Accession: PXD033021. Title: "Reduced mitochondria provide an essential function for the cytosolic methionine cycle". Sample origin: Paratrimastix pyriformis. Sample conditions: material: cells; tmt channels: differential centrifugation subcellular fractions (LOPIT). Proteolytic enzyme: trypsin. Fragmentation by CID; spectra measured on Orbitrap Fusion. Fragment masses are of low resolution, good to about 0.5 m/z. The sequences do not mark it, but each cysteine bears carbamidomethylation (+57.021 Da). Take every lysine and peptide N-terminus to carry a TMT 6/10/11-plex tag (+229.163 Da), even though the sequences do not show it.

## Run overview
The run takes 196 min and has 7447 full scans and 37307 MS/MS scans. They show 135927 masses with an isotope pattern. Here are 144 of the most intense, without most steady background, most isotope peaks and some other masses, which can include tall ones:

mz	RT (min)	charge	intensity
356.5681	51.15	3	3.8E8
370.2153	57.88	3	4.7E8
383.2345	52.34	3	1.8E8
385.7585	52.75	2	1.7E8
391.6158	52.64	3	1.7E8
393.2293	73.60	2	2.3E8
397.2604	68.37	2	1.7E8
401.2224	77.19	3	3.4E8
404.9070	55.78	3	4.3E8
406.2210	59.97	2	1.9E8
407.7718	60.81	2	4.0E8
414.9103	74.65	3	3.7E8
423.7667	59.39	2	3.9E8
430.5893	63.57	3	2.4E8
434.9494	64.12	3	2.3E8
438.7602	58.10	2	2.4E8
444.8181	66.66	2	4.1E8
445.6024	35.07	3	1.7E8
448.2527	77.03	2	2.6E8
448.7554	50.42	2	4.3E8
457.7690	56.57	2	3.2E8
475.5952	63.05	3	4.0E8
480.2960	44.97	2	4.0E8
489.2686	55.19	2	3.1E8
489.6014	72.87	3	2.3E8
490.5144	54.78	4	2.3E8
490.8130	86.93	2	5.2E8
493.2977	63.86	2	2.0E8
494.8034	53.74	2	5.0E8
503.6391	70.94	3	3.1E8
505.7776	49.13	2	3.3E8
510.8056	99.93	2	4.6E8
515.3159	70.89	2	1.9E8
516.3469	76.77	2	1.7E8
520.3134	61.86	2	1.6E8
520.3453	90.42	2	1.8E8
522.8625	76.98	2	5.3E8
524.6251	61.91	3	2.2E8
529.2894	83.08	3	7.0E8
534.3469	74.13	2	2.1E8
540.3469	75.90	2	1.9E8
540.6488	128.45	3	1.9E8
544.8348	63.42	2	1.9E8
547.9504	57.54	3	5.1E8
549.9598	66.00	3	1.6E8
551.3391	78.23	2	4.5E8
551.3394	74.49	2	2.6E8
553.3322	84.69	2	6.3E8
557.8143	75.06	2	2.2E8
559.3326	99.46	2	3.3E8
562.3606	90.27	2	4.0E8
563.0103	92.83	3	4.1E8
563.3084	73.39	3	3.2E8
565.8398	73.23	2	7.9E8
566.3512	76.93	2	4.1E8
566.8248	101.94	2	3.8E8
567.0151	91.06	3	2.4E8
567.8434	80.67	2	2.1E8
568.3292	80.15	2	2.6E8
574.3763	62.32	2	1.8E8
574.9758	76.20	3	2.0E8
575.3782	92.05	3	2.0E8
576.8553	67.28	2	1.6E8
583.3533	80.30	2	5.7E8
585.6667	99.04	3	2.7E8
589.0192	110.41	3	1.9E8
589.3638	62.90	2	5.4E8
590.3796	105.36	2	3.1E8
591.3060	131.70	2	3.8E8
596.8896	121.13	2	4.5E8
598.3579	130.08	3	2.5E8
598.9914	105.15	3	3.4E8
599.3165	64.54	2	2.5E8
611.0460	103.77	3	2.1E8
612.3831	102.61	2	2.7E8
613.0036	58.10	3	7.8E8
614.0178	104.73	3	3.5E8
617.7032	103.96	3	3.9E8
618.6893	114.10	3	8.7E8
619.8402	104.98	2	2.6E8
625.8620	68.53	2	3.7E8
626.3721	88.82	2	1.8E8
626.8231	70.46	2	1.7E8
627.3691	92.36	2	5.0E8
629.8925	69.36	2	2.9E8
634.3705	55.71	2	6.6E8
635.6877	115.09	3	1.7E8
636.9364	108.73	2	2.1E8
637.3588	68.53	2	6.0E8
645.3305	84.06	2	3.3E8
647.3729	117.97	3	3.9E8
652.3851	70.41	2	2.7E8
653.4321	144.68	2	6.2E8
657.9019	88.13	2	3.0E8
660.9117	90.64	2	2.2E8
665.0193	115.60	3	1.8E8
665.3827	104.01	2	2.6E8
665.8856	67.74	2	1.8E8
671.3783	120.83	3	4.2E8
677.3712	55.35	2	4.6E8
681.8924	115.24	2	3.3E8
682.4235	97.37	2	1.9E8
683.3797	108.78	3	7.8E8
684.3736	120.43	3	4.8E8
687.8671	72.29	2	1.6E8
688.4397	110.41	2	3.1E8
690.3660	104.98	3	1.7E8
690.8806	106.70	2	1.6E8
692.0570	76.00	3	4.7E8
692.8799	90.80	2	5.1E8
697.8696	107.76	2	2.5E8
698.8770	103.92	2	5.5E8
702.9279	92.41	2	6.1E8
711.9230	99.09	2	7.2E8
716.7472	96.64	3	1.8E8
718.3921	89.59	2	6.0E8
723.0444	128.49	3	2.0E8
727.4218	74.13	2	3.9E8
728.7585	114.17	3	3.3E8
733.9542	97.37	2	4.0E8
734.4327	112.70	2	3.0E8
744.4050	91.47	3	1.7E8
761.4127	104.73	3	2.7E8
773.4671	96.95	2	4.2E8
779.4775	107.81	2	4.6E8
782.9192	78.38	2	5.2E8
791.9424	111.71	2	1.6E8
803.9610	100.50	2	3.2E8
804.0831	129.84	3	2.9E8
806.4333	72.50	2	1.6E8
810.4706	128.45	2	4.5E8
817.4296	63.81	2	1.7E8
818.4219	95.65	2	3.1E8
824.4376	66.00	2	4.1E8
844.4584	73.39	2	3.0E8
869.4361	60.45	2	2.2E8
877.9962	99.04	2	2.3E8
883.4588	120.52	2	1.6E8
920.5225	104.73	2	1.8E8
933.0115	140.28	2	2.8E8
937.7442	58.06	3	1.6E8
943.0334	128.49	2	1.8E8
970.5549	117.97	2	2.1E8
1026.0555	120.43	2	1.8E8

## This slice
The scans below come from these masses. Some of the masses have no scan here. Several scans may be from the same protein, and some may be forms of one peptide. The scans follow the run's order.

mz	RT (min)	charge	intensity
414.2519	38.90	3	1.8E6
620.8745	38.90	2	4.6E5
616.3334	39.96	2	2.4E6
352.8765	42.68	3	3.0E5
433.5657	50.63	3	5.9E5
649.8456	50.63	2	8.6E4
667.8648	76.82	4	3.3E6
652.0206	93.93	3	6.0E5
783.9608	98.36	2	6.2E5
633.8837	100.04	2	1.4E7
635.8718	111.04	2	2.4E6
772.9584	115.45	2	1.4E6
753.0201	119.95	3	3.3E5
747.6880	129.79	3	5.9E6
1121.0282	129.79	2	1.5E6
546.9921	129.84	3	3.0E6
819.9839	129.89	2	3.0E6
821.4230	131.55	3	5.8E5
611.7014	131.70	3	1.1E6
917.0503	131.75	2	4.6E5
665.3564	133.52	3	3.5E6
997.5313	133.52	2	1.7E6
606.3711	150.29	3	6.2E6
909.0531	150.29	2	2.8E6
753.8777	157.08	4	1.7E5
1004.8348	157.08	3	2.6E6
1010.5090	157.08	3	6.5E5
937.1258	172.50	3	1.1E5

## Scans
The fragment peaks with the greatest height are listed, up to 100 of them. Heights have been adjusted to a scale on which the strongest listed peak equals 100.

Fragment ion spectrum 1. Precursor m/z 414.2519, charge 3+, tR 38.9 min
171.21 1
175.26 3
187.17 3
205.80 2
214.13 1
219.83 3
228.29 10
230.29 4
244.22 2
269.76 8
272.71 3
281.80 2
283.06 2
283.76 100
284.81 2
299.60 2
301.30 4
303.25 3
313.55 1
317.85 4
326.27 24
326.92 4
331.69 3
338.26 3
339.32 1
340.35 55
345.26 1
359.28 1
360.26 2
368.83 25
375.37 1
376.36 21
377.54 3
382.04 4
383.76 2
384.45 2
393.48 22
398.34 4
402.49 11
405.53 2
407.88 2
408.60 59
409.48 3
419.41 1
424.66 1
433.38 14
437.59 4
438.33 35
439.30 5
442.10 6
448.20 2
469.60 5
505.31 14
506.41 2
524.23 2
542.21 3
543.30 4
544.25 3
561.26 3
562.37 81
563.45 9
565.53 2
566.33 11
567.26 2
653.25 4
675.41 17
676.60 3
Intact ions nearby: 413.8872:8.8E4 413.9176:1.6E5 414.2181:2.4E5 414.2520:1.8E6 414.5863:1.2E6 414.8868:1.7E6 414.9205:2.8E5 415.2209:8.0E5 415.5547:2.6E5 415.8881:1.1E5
Fragment matches:
m/z 376.36: y_1 +K
m/z 505.31: y_2 +E
m/z 562.37: y_3 +G
m/z 675.41: y_4 +L
m/z 338.26: y_4^2
m/z 402.49: y_5^2 +Q
m/z 301.30: b_1 +A
m/z 438.33: b_2 +H
m/z 566.33: b_3 +Q
m/z 283.76: b_3^2
m/z 340.35: b_4^2 +L
m/z 368.83: b_5^2 +G
m/z 433.38: b_6^2 +E
m/z 393.48: y_5-H2O^2
m/z 408.60: prec-H2O^3
m/z 377.54: y_1+i
m/z 439.30: b_2+i
m/z 506.41: y_2+i
m/z 563.45: y_3+i
m/z 567.26: b_3+i
m/z 676.60: y_4+i
Top candidate: AHQLGEK 0.99
Source protein: Actin-binding protein F (PAPYR_115, A0ABQ8UXR4)

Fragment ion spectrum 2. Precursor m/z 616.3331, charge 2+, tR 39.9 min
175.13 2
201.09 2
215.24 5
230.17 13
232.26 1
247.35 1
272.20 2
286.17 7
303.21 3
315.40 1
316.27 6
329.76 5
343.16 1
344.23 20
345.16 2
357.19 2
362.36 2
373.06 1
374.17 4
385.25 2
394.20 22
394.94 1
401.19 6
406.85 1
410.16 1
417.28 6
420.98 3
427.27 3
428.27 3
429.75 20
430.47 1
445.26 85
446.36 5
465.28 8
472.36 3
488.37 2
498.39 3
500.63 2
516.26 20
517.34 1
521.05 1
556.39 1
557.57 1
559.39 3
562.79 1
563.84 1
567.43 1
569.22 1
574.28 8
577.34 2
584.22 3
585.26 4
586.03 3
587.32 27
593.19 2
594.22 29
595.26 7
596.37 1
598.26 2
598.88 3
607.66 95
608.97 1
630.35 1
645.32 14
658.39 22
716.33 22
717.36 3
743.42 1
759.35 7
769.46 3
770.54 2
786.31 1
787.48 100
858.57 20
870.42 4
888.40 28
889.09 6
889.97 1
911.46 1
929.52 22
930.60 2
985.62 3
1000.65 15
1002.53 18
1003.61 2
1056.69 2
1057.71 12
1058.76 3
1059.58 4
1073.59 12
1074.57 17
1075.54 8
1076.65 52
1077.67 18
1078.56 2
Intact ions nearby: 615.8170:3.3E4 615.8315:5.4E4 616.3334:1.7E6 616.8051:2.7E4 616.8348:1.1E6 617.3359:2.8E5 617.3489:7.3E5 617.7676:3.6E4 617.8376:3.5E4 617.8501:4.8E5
Fragment matches:
m/z 303.21: y_3 +AGR
m/z 374.17: y_4 +A
m/z 574.28: y_6 +EA
m/z 645.32: y_7 +A
m/z 716.33: y_8 +A
m/z 394.20: y_9^2 +A
m/z 888.40: y_10 +T
m/z 344.23: b_1 +N
m/z 516.26: b_3 +TA
m/z 587.32: b_4 +A
m/z 658.39: b_5 +A
m/z 858.57: b_7 +EA
m/z 929.52: b_8 +A
m/z 1000.65: b_9 +A
m/z 1057.71: b_10 +G
m/z 286.17: y_3-NH3
m/z 357.19: y_4-NH3
m/z 870.42: y_10-H2O
m/z 498.39: b_3-H2O
m/z 316.27: a_1
m/z 417.28: a_2
m/z 488.37: a_3
m/z 559.39: a_4
m/z 445.26: y_5 or b_2
m/z 787.48: y_9 or b_6
m/z 607.66: prec-H2O^2
m/z 517.34: b_3+i
m/z 717.36: y_8+i
m/z 930.60: b_8+i
m/z 1058.76: b_10+i
Top candidate: NTAAAEAAAGR 0.99
Source protein: Actin-binding protein F (PAPYR_115, A0ABQ8UXR4)

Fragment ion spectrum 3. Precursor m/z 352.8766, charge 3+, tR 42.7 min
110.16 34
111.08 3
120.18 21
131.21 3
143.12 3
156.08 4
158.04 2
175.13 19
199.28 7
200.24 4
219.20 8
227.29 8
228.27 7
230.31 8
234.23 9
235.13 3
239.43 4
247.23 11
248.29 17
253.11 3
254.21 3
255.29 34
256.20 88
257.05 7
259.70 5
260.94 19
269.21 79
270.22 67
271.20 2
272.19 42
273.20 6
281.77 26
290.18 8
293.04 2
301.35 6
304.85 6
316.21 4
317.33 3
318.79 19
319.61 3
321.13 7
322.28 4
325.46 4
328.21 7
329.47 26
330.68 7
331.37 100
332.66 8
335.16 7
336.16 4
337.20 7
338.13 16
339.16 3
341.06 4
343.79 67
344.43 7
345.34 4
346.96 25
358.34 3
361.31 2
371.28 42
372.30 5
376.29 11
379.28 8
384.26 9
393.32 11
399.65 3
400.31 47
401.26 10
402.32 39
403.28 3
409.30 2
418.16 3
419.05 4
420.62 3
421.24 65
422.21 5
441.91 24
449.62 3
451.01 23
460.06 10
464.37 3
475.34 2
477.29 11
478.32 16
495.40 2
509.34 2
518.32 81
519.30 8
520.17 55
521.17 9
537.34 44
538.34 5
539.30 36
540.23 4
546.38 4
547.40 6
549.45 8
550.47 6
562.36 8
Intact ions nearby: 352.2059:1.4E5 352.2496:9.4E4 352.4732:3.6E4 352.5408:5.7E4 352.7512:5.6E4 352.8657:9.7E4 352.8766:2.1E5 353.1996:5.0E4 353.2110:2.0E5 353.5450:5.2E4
Fragment matches:
m/z 175.13: y_1 +R
m/z 272.19: y_2 +P
m/z 371.28: y_3 +V
m/z 518.32: y_4 +F
m/z 402.32: b_2 +AT
m/z 539.30: b_3 +H
m/z 343.79: b_4^2 +F
m/z 393.32: b_5^2 +V
m/z 441.91: b_6^2 +P
m/z 384.26: b_2-H2O or b_5-H2O^2
m/z 346.96: prec-H2O^3
m/z 110.16: imm. H
m/z 120.18: imm. F
m/z 372.30: y_3+i
m/z 403.28: b_2+i
m/z 519.30: y_4+i
m/z 540.23: b_3+i
Top candidate: ATHFVPR 0.99
Source protein: Actin-binding protein F (PAPYR_115, A0ABQ8UXR4)

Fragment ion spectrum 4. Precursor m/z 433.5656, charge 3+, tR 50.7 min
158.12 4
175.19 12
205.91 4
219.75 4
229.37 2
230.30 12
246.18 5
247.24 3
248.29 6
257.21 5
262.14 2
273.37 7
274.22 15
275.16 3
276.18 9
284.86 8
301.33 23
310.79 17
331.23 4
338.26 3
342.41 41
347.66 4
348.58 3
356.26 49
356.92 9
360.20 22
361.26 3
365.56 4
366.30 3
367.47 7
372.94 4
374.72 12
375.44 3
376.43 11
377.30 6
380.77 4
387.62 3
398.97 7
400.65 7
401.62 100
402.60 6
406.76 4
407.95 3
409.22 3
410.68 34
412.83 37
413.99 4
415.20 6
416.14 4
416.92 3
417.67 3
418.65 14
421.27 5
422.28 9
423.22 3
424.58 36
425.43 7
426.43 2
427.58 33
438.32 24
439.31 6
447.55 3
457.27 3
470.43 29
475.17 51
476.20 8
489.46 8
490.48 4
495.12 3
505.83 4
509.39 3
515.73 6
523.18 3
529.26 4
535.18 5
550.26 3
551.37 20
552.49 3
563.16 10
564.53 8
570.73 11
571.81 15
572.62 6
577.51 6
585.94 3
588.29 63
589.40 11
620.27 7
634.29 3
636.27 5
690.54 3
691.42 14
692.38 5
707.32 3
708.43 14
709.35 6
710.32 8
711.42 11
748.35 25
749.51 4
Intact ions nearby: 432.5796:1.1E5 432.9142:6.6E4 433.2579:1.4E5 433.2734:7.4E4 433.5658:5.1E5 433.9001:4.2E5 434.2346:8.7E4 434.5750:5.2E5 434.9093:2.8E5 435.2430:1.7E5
Fragment matches:
m/z 175.19: y_1 +R
m/z 360.20: y_3 +AN
m/z 475.17: y_4 +D
m/z 588.29: y_5 +L
m/z 748.35: y_6 +C
m/z 374.72: y_6^2
m/z 301.33: b_1 +A
m/z 438.32: b_2 +H
m/z 551.37: b_3 +L
m/z 276.18: b_3^2
m/z 711.42: b_4 +C
m/z 356.26: b_4^2
m/z 412.83: b_5^2 +L
m/z 470.43: b_6^2 +D
m/z 563.16: b_8^2 +AN
m/z 422.28: y_7-H2O^2
m/z 427.58: prec-H2O^3
m/z 361.26: y_3+i
m/z 439.31: b_2+i
m/z 476.20: y_4+i
m/z 552.49: b_3+i
m/z 589.40: y_5+i
m/z 749.51: y_6+i
Top candidate: AHLCLDANR 0.99
Source protein: Actin-binding protein F (PAPYR_115, A0ABQ8UXR4)

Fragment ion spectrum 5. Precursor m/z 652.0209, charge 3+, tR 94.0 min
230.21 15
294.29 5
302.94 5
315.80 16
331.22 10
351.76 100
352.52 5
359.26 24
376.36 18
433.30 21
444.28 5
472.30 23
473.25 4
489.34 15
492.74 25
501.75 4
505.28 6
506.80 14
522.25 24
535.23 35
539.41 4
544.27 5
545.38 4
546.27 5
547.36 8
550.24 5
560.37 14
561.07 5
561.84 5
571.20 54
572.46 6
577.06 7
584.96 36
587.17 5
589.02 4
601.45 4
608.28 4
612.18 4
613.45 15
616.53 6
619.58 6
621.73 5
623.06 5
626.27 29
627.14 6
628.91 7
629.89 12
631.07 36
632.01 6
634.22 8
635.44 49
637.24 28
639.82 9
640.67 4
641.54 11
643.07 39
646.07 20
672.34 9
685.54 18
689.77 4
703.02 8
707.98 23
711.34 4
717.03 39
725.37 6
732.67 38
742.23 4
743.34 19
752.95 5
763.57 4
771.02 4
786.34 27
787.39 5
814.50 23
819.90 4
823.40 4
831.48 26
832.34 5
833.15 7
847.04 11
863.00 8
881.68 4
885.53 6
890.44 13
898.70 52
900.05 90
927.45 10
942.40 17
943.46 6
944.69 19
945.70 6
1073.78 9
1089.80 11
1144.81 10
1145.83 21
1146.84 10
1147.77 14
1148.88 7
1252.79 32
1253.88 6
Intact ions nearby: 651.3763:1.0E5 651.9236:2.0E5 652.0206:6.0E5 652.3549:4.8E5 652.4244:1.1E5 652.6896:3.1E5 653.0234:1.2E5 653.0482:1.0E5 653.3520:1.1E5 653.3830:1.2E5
Fragment matches:
m/z 522.25: y_4
m/z 786.34: y_6 +TY
m/z 885.53: y_7 +V
m/z 942.40: y_8 +G
m/z 1252.79: y_10 +YF
m/z 351.76: b_2^2 +KD
m/z 433.30: b_3^2 +Y
m/z 506.80: b_4^2 +F
m/z 535.23: b_5^2 +G
m/z 584.96: b_6^2 +V
m/z 635.44: b_7^2 +T
m/z 717.03: b_8^2 +Y
m/z 847.04: b_10^2 +PY
m/z 890.44: b_11^2 +S
m/z 707.98: b_8-H2O^2
m/z 685.54: y_5 or b_2-NH3
m/z 646.07: prec-H2O^3
m/z 787.39: y_6+i
m/z 943.46: y_8+i
m/z 1253.88: y_10+i
Top candidate: KDYFGVTYPYSR 0.99
Source protein: Actin-binding protein F (PAPYR_115, A0ABQ8UXR4)

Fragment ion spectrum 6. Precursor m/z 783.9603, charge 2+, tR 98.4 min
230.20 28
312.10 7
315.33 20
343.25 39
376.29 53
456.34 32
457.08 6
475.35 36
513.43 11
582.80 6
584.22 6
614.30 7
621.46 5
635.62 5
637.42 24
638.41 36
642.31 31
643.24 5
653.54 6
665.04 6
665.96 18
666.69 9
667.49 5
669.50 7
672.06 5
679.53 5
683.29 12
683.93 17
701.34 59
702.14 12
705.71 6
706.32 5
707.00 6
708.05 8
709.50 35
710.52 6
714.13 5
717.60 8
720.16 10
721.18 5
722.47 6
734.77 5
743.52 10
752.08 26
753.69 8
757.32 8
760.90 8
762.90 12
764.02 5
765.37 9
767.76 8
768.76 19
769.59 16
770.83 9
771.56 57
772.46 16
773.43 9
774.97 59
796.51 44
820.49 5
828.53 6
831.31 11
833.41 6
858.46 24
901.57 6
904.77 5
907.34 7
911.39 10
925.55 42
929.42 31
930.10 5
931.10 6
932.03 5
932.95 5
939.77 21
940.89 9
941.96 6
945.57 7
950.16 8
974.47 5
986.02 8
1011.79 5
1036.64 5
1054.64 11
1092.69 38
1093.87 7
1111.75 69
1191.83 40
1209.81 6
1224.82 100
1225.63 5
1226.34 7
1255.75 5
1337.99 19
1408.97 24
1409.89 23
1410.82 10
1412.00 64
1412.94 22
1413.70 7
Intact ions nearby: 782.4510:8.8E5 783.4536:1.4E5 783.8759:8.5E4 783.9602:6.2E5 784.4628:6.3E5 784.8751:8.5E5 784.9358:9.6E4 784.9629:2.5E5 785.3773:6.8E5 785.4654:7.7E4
Fragment matches:
m/z 376.29: y_1 +K
m/z 475.35: y_2 +V
m/z 638.41: y_3 +Y
m/z 709.50: y_4 +A
m/z 796.51: y_5 +S
m/z 925.55: y_6 +E
m/z 1054.64: y_7 +E
m/z 1111.75: y_8 +G
m/z 1224.82: y_9 +L
m/z 343.25: b_1 +I
m/z 456.34: b_2 +L
m/z 513.43: b_3 +G
m/z 642.31: b_4 +E
m/z 771.56: b_5 +E
m/z 858.46: b_6 +S
m/z 929.42: b_7 +A
m/z 1092.69: b_8 +Y
m/z 621.46: y_3-NH3
m/z 1036.64: y_7-H2O
m/z 315.33: a_1
m/z 743.52: a_5
m/z 901.57: a_7
m/z 774.97: prec-H2O^2
m/z 643.24: b_4+i
m/z 710.52: y_4+i
m/z 772.46: b_5+i
m/z 1093.87: b_8+i
m/z 1225.63: y_9+i
Top candidate: ILGEESAYVK 0.99
Source protein: Actin-binding protein F (PAPYR_115, A0ABQ8UXR4)

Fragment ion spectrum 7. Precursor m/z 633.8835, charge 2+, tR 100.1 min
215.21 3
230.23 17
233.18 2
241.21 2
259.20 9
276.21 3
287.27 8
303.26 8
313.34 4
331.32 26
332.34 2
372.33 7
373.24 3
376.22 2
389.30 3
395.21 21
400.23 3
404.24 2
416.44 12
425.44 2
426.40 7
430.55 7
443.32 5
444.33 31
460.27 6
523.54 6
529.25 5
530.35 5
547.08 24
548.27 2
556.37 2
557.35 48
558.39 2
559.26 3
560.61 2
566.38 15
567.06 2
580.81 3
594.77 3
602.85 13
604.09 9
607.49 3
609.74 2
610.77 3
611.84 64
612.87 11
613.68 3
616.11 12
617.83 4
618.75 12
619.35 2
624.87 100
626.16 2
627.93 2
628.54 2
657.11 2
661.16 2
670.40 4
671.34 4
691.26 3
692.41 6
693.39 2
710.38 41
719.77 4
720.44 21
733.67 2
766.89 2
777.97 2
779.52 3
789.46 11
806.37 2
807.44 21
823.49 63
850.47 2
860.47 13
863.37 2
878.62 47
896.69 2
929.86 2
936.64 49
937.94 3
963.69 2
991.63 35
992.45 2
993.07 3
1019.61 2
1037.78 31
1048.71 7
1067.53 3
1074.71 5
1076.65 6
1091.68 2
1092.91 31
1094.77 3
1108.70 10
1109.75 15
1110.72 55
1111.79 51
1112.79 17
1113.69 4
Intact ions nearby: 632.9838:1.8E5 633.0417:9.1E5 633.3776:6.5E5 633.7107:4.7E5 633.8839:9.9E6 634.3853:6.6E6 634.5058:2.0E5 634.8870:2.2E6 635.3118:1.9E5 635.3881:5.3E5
Fragment matches:
m/z 276.21: y_2 +TR
m/z 389.30: y_3 +L
m/z 460.27: y_4 +A
m/z 710.38: y_6 +YS
m/z 823.49: y_7 +L
m/z 936.64: y_8 +I
m/z 331.32: b_1 +T
m/z 444.33: b_2 +I
m/z 557.35: b_3 +L
m/z 720.44: b_4 +Y
m/z 807.44: b_5 +S
m/z 878.62: b_6 +A
m/z 991.63: b_7 +L
m/z 1092.91: b_8 +T
m/z 259.20: y_2-NH3
m/z 372.33: y_3-NH3
m/z 443.32: y_4-NH3
m/z 426.40: b_2-H2O
m/z 789.46: b_5-H2O
m/z 860.47: b_6-H2O
m/z 1074.71: b_8-H2O
m/z 303.26: a_1
m/z 416.44: a_2
m/z 624.87: prec-H2O^2
m/z 558.39: b_3+i
m/z 992.45: b_7+i
Top candidate: TILYSALTR 0.99
Source protein: COP9 signalosome complex subunit 7b (PAPYR_3874, A0ABQ8ULT3)

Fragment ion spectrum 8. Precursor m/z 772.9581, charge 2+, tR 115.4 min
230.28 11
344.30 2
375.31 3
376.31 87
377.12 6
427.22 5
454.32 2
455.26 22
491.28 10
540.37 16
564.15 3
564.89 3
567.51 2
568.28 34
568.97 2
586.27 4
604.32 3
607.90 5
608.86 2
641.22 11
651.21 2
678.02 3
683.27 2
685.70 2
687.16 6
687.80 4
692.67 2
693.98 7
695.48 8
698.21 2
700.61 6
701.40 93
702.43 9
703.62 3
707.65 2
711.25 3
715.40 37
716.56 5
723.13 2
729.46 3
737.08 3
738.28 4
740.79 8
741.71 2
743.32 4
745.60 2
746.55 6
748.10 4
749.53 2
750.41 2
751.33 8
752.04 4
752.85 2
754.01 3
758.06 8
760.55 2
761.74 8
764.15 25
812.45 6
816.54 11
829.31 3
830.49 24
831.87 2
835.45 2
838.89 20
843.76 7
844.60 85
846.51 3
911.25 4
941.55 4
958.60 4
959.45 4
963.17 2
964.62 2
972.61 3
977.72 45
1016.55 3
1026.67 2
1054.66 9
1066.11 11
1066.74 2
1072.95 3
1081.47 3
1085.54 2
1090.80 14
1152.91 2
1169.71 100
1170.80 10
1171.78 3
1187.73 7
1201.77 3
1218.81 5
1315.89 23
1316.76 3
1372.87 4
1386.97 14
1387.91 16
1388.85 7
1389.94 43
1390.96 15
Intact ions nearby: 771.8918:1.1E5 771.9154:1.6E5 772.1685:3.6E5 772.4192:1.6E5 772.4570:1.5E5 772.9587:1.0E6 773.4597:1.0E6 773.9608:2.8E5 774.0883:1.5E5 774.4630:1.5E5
Fragment matches:
m/z 376.31: y_1 +K
m/z 491.28: y_2 +D
m/z 604.32: y_3 +L
m/z 701.40: y_4 +P
m/z 830.49: y_5 +E
m/z 977.72: y_6 +F
m/z 1090.80: y_7 +L
m/z 455.26: b_2 +PQ
m/z 568.28: b_3 +L
m/z 715.40: b_4 +F
m/z 844.60: b_5 +E
m/z 941.55: b_6 +P
m/z 1054.66: b_7 +L
m/z 1169.71: b_8 +D
m/z 812.45: y_5-H2O
m/z 959.45: y_6-H2O
m/z 427.22: a_2
m/z 540.37: a_3
m/z 816.54: a_5
m/z 1026.67: a_7
m/z 764.15: prec-H2O^2
m/z 377.12: y_1+i
m/z 702.43: y_4+i
m/z 716.56: b_4+i
m/z 1170.80: b_8+i
Top candidate: PQLFEPLDK 0.99
Source protein: Actin-binding protein F (PAPYR_115, A0ABQ8UXR4)

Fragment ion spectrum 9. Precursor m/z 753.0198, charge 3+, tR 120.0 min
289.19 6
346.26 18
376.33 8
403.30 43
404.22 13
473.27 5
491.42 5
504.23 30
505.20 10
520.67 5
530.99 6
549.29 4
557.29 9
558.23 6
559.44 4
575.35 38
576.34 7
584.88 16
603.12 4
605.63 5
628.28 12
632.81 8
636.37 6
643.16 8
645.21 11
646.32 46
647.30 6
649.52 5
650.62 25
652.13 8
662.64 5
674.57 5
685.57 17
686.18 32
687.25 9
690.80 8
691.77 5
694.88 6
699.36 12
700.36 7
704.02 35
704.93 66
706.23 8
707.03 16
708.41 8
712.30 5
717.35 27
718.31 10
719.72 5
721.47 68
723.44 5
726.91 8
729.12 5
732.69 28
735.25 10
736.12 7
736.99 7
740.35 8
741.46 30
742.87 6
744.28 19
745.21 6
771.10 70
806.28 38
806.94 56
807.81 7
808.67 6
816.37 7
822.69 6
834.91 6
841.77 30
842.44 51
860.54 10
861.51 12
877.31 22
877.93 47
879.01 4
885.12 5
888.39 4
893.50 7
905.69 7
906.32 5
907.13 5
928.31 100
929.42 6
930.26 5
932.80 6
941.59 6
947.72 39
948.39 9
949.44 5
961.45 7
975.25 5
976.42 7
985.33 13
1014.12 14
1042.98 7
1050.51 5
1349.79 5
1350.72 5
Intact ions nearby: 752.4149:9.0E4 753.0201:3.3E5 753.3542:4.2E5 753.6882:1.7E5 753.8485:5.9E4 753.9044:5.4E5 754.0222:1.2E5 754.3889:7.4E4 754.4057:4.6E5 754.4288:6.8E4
Fragment matches:
m/z 289.19: y_3 +GGR
m/z 346.26: y_4 +G
m/z 403.30: y_5 +G
m/z 504.23: y_6 +T
m/z 575.35: y_7 +A
m/z 646.32: y_8 +A
m/z 717.35: y_9 +A
m/z 816.37: y_10 +V
m/z 584.88: b_7^2
m/z 721.47: b_10^2 +MAA
m/z 771.10: b_11^2 +V
m/z 806.28: b_12^2 +A
m/z 841.77: b_13^2 +A
m/z 928.31: b_15^2 +AT
m/z 985.33: b_17^2 +GG
m/z 557.29: y_7-H2O
m/z 628.28: y_8-H2O
m/z 699.36: y_9-H2O
m/z 947.72: b_16-H2O^2
m/z 877.31: b_14^2 or y_18^2
m/z 404.22: y_5+i
m/z 505.20: y_6+i
m/z 576.34: y_7+i
m/z 647.30: y_8+i
m/z 718.31: y_9+i
Top candidate: FQM[Oxidation]EEEEMAAVAAATGGGGR 0.80 or FQMEEEEM[Oxidation]AAVAAATGGGGR 0.15
Source protein: COP9 signalosome complex subunit 7b (PAPYR_3874, A0ABQ8ULT3)

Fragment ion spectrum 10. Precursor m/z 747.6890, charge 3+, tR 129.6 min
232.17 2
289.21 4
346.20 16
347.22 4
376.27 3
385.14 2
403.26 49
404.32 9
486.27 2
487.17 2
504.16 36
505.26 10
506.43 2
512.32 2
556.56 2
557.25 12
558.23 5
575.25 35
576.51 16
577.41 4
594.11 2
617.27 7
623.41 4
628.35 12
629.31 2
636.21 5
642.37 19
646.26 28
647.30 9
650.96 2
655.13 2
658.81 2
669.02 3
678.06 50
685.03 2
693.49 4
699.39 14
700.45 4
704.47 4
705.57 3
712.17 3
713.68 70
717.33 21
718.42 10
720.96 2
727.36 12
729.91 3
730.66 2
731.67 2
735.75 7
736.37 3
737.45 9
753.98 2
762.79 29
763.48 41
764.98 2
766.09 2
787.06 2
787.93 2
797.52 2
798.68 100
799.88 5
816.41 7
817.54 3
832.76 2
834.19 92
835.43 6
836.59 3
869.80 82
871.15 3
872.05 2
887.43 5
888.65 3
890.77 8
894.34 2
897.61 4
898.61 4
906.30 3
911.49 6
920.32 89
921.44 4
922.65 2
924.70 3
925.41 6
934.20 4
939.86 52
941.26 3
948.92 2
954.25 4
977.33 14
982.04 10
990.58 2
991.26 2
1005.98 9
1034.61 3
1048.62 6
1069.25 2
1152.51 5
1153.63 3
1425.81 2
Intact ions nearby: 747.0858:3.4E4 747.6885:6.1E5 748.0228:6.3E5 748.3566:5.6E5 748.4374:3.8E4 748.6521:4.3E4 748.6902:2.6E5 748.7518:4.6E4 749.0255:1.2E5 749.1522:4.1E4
Fragment matches:
m/z 289.21: y_3 +GGR
m/z 346.20: y_4 +G
m/z 403.26: y_5 +G
m/z 504.16: y_6 +T
m/z 575.25: y_7 +A
m/z 646.26: y_8 +A
m/z 717.33: y_9 +A
m/z 816.41: y_10 +V
m/z 887.43: y_11 +A
m/z 636.21: b_3 +FQM
m/z 894.34: b_5 +EE
m/z 1152.51: b_7 +EE
m/z 642.37: b_8^2 +M
m/z 678.06: b_9^2 +A
m/z 713.68: b_10^2 +A
m/z 762.79: b_11^2 +V
m/z 798.68: b_12^2 +A
m/z 834.19: b_13^2 +A
m/z 869.80: b_14^2 +A
m/z 920.32: b_15^2 +T
m/z 977.33: b_17^2 +GG
m/z 486.27: y_6-H2O
m/z 557.25: y_7-H2O
m/z 628.35: y_8-H2O
m/z 699.39: y_9-H2O
m/z 737.45: a_4
m/z 404.32: y_5+i
m/z 647.30: y_8+i
m/z 700.45: y_9-H2O+i
m/z 718.42: y_9+i
m/z 817.54: y_10+i
m/z 1153.63: b_7+i
Top candidate: FQMEEEEMAAVAAATGGGGR 0.99
Source protein: COP9 signalosome complex subunit 7b (PAPYR_3874, A0ABQ8ULT3)

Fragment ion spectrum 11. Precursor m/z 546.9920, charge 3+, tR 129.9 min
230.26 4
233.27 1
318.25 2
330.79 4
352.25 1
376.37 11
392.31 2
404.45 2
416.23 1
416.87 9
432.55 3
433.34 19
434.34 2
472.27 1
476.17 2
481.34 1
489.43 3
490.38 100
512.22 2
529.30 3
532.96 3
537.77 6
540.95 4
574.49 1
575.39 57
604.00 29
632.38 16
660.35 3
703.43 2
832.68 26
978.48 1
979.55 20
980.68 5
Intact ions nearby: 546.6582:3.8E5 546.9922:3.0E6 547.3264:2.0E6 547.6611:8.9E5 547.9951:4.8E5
Fragment matches:
m/z 376.37: y_1 +K
m/z 433.34: y_2 +G
m/z 660.35: y_5 +IGG
m/z 330.79: y_5^2
m/z 404.45: y_6^2 +F
m/z 703.43: b_5
m/z 832.68: b_6 +E
m/z 416.87: b_6^2
m/z 979.55: b_7 +F
m/z 575.39: b_9^2 +IG
m/z 604.00: b_10^2 +G
m/z 529.30: y_4-H2O
m/z 537.77: b_8-H2O^2
m/z 490.38: y_3 or b_7^2
m/z 632.38: b_4 or b_11^2
m/z 434.34: y_2+i
m/z 980.68: b_7+i
Top candidate: GVFVAEFIGGGK 0.99
Source protein: Actin-binding protein F (PAPYR_115, A0ABQ8UXR4)

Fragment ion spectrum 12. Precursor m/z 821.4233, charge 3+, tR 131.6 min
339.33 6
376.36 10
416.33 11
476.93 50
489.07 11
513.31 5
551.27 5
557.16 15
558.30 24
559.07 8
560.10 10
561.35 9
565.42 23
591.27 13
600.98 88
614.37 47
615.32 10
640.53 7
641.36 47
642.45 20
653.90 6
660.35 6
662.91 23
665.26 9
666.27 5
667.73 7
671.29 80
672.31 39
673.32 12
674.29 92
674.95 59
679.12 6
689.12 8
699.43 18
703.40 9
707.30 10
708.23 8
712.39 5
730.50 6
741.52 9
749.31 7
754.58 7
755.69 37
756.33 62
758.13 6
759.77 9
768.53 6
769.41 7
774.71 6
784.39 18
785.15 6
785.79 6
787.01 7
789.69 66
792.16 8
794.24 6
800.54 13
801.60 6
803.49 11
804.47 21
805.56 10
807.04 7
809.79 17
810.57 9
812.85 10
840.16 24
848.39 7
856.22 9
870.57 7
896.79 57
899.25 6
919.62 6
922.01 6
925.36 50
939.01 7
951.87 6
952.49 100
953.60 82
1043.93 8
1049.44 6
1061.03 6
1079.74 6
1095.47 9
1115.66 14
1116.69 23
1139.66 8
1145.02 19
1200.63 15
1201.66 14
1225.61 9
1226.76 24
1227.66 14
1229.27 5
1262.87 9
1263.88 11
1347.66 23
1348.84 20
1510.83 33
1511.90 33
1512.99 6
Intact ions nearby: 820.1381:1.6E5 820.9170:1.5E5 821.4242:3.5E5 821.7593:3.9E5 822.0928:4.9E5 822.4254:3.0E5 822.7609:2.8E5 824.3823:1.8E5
Fragment matches:
m/z 557.16: y_5
m/z 614.37: y_6 +G
m/z 671.29: y_7 +G
m/z 784.39: y_8 +L
m/z 952.49: y_10 +PA
m/z 476.93: y_10^2
m/z 1115.66: y_11 +Y
m/z 558.30: y_11^2
m/z 513.31: b_3 +VLA
m/z 641.36: b_5 +GA
m/z 565.42: b_9^2
m/z 1200.63: b_10 +A
m/z 600.98: b_10^2
m/z 1347.66: b_11 +F
m/z 674.29: b_11^2
m/z 1510.83: b_12 +Y
m/z 756.33: b_12^2
m/z 804.47: b_13^2 +P
m/z 840.16: b_14^2 +A
m/z 896.79: b_15^2 +L
m/z 925.36: b_16^2 +G
m/z 1095.47: b_20^2
m/z 1145.02: b_21^2 +V
m/z 615.32: y_6+i
m/z 642.45: b_5+i
m/z 672.31: y_7+i
m/z 1201.66: b_10+i
m/z 1348.84: b_11+i
m/z 1511.90: b_12+i
Top candidate: VLAGAPDM[Oxidation]EAFYPALGGPDAVR 0.99
Source protein: Actin-binding protein F (PAPYR_115, A0ABQ8UXR4)

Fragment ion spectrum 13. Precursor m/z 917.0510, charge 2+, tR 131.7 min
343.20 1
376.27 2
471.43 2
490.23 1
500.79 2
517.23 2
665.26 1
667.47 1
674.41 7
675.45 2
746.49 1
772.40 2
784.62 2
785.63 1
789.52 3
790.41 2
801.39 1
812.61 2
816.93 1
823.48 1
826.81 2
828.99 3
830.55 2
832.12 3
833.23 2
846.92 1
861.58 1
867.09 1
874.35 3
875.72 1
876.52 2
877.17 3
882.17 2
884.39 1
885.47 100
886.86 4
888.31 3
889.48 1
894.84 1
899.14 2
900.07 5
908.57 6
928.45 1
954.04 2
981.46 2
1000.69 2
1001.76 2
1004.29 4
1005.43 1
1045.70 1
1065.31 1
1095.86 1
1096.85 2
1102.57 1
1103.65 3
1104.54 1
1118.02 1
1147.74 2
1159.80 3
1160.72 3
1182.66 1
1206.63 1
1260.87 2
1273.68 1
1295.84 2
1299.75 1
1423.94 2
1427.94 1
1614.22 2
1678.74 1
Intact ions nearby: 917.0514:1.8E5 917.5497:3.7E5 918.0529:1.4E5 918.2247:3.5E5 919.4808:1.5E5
Fragment matches:
m/z 674.41: y_4
m/z 789.52: y_5 +D
m/z 888.31: y_6 +V
m/z 1159.80: b_8
m/z 675.45: y_4+i
m/z 790.41: y_5+i
m/z 889.48: y_6+i
Top candidate: LQM[Oxidation]LTLVDLANK 0.90
Source protein: COP9 signalosome complex subunit 7b (PAPYR_3874, A0ABQ8ULT3)

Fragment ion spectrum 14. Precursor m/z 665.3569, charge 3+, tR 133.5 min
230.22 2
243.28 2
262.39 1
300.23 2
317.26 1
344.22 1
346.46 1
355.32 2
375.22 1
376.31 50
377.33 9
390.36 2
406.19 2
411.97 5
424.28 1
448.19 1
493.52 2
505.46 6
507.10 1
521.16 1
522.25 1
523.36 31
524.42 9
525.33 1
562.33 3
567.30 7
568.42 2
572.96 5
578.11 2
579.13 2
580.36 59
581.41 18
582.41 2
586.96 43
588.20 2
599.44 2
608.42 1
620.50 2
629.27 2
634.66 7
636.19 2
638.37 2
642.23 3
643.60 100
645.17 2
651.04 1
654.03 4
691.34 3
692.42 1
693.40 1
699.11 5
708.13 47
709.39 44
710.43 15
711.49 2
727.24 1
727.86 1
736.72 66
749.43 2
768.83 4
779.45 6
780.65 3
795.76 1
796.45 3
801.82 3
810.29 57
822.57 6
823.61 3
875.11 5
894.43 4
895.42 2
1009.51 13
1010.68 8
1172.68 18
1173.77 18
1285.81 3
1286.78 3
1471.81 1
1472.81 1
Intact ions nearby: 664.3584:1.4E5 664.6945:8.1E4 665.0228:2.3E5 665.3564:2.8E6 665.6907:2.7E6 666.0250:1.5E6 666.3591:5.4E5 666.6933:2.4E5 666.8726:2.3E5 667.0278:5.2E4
Fragment matches:
m/z 376.31: y_1 +K
m/z 523.36: y_2 +F
m/z 580.36: y_3 +G
m/z 709.39: y_4 +E
m/z 355.32: y_4^2
m/z 822.57: y_5 +I
m/z 411.97: y_5^2
m/z 567.30: b_3 +SSY
m/z 779.45: b_5 +VL
m/z 894.43: b_6 +D
m/z 1009.51: b_7 +D
m/z 1172.68: b_8 +Y
m/z 586.96: b_8^2
m/z 643.60: b_9^2 +I
m/z 708.13: b_10^2 +E
m/z 736.72: b_11^2 +G
m/z 810.29: b_12^2 +F
m/z 562.33: y_3-H2O
m/z 691.34: y_4-H2O
m/z 377.33: y_1+i
m/z 524.42: y_2+i
m/z 568.42: b_3+i
m/z 581.41: y_3+i
m/z 692.42: y_4-H2O+i
m/z 710.43: y_4+i
m/z 823.61: y_5+i
m/z 895.42: b_6+i
m/z 1010.68: b_7+i
Top candidate: SSYVLDDYIEGFK 0.99
Source protein: Actin-binding protein F (PAPYR_115, A0ABQ8UXR4)

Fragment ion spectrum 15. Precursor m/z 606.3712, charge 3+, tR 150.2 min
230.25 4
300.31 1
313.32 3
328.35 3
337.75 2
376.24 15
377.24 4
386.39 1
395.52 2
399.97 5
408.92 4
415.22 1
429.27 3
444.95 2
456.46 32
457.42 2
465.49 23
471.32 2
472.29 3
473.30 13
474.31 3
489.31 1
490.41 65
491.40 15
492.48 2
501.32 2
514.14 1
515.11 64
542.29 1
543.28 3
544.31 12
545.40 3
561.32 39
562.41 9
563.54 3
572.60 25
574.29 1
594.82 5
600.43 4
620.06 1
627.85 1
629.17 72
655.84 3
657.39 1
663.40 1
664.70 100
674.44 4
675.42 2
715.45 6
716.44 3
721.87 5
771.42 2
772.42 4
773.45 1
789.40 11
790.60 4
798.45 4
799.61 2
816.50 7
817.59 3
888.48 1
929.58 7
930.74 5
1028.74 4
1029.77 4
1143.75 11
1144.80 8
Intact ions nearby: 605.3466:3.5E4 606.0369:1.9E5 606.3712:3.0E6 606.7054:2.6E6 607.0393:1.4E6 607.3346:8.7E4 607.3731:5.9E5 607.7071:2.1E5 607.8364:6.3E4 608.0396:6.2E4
Compared with scan 13, this peptide measures about 16.00 Da lighter. The peaks in common include scan 13's y_4 and y_5. Shifted by that mass: that scan's b_8 to 1143.75.
Fragment matches:
m/z 376.24: y_1 +K
m/z 490.41: y_2 +N
m/z 561.32: y_3 +A
m/z 674.44: y_4 +L
m/z 337.75: y_4^2
m/z 789.40: y_5 +D
m/z 444.95: y_6^2 +V
m/z 471.32: b_2 +LQ
m/z 715.45: b_4 +ML
m/z 816.50: b_5 +T
m/z 929.58: b_6 +L
m/z 465.49: b_6^2
m/z 1028.74: b_7 +V
m/z 515.11: b_7^2
m/z 1143.75: b_8 +D
m/z 572.60: b_8^2
m/z 629.17: b_9^2 +L
m/z 664.70: b_10^2 +A
m/z 472.29: y_2-H2O
m/z 473.30: y_2-NH3
m/z 544.31: y_3-NH3
m/z 771.42: y_5-H2O
m/z 772.42: y_5-NH3
m/z 798.45: b_5-H2O
m/z 456.46: b_6-H2O^2
m/z 377.24: y_1+i
m/z 474.31: y_2-NH3+i
m/z 491.40: y_2+i
m/z 545.40: y_3-NH3+i
m/z 562.41: y_3+i
m/z 675.42: y_4+i
m/z 716.44: b_4+i
m/z 773.45: y_5-NH3+i
m/z 790.60: y_5+i
m/z 799.61: b_5-H2O+i
m/z 817.59: b_5+i
m/z 930.74: b_6+i
m/z 1144.80: b_8+i
Top candidate: LQMLTLVDLANK 0.99
Source protein: COP9 signalosome complex subunit 7b (PAPYR_3874, A0ABQ8ULT3)

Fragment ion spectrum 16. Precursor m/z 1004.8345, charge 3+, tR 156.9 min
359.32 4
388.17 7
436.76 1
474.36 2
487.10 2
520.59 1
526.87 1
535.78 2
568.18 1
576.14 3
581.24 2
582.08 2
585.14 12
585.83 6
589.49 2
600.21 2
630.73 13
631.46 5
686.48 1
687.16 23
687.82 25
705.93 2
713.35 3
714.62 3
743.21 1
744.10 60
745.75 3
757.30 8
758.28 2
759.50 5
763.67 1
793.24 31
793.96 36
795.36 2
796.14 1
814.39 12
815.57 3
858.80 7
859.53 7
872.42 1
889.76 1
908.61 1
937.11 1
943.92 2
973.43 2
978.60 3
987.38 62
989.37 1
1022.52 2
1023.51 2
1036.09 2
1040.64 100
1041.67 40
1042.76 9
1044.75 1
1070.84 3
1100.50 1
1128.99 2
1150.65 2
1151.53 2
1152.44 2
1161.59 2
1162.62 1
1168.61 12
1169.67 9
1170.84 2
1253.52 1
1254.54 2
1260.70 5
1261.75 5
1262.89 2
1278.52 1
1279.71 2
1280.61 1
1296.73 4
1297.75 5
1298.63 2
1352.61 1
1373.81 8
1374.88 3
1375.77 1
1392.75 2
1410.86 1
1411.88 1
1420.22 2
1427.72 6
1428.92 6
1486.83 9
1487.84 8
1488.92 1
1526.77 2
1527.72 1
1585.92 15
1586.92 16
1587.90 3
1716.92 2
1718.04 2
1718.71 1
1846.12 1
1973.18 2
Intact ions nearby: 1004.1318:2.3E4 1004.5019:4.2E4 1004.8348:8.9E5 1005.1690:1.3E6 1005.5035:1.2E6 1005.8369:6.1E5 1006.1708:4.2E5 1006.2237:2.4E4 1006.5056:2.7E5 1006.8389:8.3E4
Fragment matches:
m/z 474.36: y_4
m/z 757.30: y_7 +PAD
m/z 814.39: y_8 +G
m/z 1040.64: y_10 +PE
m/z 1168.61: y_11 +Q
m/z 585.14: y_11^2
m/z 1296.73: y_12 +Q
m/z 1427.72: y_13 +M
m/z 714.62: y_13^2
m/z 1526.77: y_14 +V
m/z 759.50: b_5
m/z 1161.59: b_8 +LEC
m/z 1260.70: b_9 +V
m/z 630.73: b_9^2
m/z 1373.81: b_10 +L
m/z 687.82: b_10^2
m/z 1486.83: b_11 +L
m/z 744.10: b_11^2
m/z 1585.92: b_12 +V
m/z 793.24: b_12^2
m/z 1716.92: b_13 +M
m/z 1973.18: b_15 +QQ
m/z 987.38: b_15^2
m/z 1022.52: y_10-H2O
m/z 1151.53: y_11-NH3
m/z 758.28: y_7+i
m/z 815.57: y_8+i
m/z 1041.67: y_10+i
m/z 1152.44: y_11-NH3+i
m/z 1162.62: b_8+i
m/z 1169.67: y_11+i
m/z 1374.88: b_10+i
m/z 1487.84: b_11+i
m/z 1527.72: y_14+i
m/z 1586.92: b_12+i
m/z 1718.04: b_13+i
Top candidate: EPSTDLECVLLVMQQPEGPADDALR 0.99
Source protein: Actin-binding protein F (PAPYR_115, A0ABQ8UXR4)

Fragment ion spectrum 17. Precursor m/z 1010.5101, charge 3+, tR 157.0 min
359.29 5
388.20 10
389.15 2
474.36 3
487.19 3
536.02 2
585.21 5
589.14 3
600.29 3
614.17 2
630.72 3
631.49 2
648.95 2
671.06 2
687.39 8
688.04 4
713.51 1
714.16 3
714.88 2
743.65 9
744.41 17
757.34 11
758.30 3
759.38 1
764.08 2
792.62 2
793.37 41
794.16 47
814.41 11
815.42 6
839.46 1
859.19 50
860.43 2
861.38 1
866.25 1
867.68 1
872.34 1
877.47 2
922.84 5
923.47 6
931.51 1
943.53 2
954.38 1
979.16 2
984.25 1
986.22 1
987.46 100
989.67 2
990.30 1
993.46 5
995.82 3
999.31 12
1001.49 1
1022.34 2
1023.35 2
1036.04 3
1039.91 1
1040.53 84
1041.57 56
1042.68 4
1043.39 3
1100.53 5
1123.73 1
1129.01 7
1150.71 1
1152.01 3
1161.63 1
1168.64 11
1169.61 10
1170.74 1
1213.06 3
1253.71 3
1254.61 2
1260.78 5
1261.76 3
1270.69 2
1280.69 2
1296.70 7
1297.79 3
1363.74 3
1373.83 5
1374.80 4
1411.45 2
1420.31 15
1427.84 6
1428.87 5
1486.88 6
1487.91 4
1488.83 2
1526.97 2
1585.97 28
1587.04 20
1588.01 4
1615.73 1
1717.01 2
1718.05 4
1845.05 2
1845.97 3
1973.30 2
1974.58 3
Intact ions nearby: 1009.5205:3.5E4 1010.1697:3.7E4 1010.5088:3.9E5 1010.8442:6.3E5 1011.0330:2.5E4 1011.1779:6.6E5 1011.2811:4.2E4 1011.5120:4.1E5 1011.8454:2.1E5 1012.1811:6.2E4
Fragment matches:
m/z 474.36: y_4
m/z 757.34: y_7 +PAD
m/z 814.41: y_8 +G
m/z 1040.53: y_10 +PE
m/z 1168.64: y_11 +Q
m/z 1296.70: y_12 +Q
m/z 648.95: y_12^2
m/z 1161.63: b_8
m/z 1260.78: b_9 +V
m/z 1373.83: b_10 +L
m/z 1486.88: b_11 +L
m/z 1585.97: b_12 +V
m/z 793.37: b_12^2
m/z 1427.84: b_24^2
m/z 758.30: y_7+i
m/z 815.42: y_8+i
m/z 1041.57: y_10+i
m/z 1169.61: y_11+i
m/z 1261.76: b_9+i
m/z 1297.79: y_12+i
m/z 1374.80: b_10+i
m/z 1487.91: b_11+i
m/z 1587.04: b_12+i
Top candidate: EPSTDLECVLLVM[Oxidation]QQPEGPADDALR with an M+1 precursor 0.85 or EPSTDLECVLLVM[Oxidation]Q[Deamidated]QPEGPADDALR 0.05
Source protein: Actin-binding protein F (PAPYR_115, A0ABQ8UXR4)

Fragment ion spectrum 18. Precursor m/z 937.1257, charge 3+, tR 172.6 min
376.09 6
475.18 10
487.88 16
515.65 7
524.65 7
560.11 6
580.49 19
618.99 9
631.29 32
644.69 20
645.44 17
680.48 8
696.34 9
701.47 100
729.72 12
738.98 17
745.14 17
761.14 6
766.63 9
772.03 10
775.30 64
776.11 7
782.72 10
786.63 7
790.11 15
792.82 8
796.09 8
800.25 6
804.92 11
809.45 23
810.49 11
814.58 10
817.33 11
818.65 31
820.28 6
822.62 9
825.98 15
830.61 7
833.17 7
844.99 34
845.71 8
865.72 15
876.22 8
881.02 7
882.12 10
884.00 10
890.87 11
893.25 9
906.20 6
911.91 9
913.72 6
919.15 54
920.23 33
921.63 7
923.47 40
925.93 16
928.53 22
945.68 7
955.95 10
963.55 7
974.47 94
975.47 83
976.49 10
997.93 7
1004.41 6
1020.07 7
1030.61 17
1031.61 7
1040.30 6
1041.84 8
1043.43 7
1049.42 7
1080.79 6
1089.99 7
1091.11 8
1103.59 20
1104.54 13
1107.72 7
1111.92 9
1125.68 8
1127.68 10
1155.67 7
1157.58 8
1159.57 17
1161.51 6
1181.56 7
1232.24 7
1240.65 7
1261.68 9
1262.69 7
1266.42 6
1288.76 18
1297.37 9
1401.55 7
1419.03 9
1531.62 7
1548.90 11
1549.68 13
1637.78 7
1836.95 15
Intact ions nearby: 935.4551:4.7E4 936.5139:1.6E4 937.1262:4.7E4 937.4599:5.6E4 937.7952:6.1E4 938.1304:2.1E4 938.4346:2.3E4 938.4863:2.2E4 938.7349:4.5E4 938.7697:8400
Fragment matches:
m/z 560.11: y_5
m/z 974.47: y_9
m/z 487.88: y_9^2
m/z 1103.59: y_10 +E
m/z 1261.68: y_12 +SA
m/z 825.98: y_15^2 +ELF
m/z 890.87: y_16^2 +E
m/z 1127.68: y_20^2
m/z 1030.61: b_6
m/z 1159.57: b_7 +E
m/z 580.49: b_7^2
m/z 1288.76: b_8 +E
m/z 1401.55: b_9 +L
m/z 701.47: b_9^2
m/z 1548.90: b_10 +F
m/z 818.65: b_11^2 +S
m/z 1089.99: b_16^2
m/z 1125.68: b_17^2 +A
m/z 1157.58: y_11-NH3
m/z 809.45: b_11-H2O^2
m/z 844.99: b_12-H2O^2
m/z 631.29: y_6 or y_12^2
m/z 1104.54: y_10+i
m/z 1262.69: y_12+i
Top candidate: YYLM[Oxidation]DVEELFSAEPFVAQAGER 0.99
Source protein: Actin-binding protein F (PAPYR_115, A0ABQ8UXR4)

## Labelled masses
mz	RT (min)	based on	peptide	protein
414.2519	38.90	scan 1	AHQLGEK	Actin-binding protein F (A0ABQ8UXR4)
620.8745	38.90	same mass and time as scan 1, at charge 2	AHQLGEK	Actin-binding protein F (A0ABQ8UXR4)
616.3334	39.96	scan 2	NTAAAEAAAGR	Actin-binding protein F (A0ABQ8UXR4)
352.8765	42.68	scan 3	ATHFVPR	Actin-binding protein F (A0ABQ8UXR4)
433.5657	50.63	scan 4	AHLCLDANR	Actin-binding protein F (A0ABQ8UXR4)
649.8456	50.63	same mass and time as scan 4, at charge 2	AHLCLDANR	Actin-binding protein F (A0ABQ8UXR4)
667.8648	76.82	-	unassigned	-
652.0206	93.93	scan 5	KDYFGVTYPYSR	Actin-binding protein F (A0ABQ8UXR4)
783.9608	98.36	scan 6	ILGEESAYVK	Actin-binding protein F (A0ABQ8UXR4)
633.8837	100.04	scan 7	TILYSALTR	COP9 signalosome complex subunit 7b (A0ABQ8ULT3)
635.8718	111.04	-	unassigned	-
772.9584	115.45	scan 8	PQLFEPLDK	Actin-binding protein F (A0ABQ8UXR4)
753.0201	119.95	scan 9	FQM[Oxidation]EEEEMAAVAAATGGGGR (site uncertain)	COP9 signalosome complex subunit 7b (A0ABQ8ULT3)
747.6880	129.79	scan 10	FQMEEEEMAAVAAATGGGGR	COP9 signalosome complex subunit 7b (A0ABQ8ULT3)
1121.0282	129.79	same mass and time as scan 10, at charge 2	FQMEEEEMAAVAAATGGGGR	COP9 signalosome complex subunit 7b (A0ABQ8ULT3)
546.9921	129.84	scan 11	GVFVAEFIGGGK	Actin-binding protein F (A0ABQ8UXR4)
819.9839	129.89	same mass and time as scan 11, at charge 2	GVFVAEFIGGGK	Actin-binding protein F (A0ABQ8UXR4)
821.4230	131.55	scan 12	VLAGAPDM[Oxidation]EAFYPALGGPDAVR	Actin-binding protein F (A0ABQ8UXR4)
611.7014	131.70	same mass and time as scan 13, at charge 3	LQM[Oxidation]LTLVDLANK	COP9 signalosome complex subunit 7b (A0ABQ8ULT3)
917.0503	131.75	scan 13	LQM[Oxidation]LTLVDLANK	COP9 signalosome complex subunit 7b (A0ABQ8ULT3)
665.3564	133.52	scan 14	SSYVLDDYIEGFK	Actin-binding protein F (A0ABQ8UXR4)
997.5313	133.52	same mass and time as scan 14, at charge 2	SSYVLDDYIEGFK	Actin-binding protein F (A0ABQ8UXR4)
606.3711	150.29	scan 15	LQMLTLVDLANK	COP9 signalosome complex subunit 7b (A0ABQ8ULT3)
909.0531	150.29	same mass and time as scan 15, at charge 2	LQMLTLVDLANK	COP9 signalosome complex subunit 7b (A0ABQ8ULT3)
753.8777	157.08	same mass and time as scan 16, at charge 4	EPSTDLECVLLVMQQPEGPADDALR	Actin-binding protein F (A0ABQ8UXR4)
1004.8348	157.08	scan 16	EPSTDLECVLLVMQQPEGPADDALR	Actin-binding protein F (A0ABQ8UXR4)
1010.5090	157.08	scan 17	EPSTDLECVLLVM[Oxidation]QQPEGPADDALR with an M+1 precursor	Actin-binding protein F (A0ABQ8UXR4)
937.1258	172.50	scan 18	YYLM[Oxidation]DVEELFSAEPFVAQAGER	Actin-binding protein F (A0ABQ8UXR4)

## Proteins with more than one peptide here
- Scans 1, 2, 3, 4, 5, 6, 8, 11, 12, 14, 16, 17 and 18: 12 peptides of Actin-binding protein F (PAPYR_115, A0ABQ8UXR4). These scans cover residues 82-91, 119-130, 326-338, 401-422, 519-530, 845-853, 999-1023, 1070-1076, 1164-1174, 1602-1610, 1993-1999 and 2245-2266 of its 2416 residues.
- Scans 7, 9, 10, 13 and 15: 3 peptides of COP9 signalosome complex subunit 7b (PAPYR_3874, A0ABQ8ULT3). These scans cover residues 94-105, 108-116 and 220-239 of its 262 residues.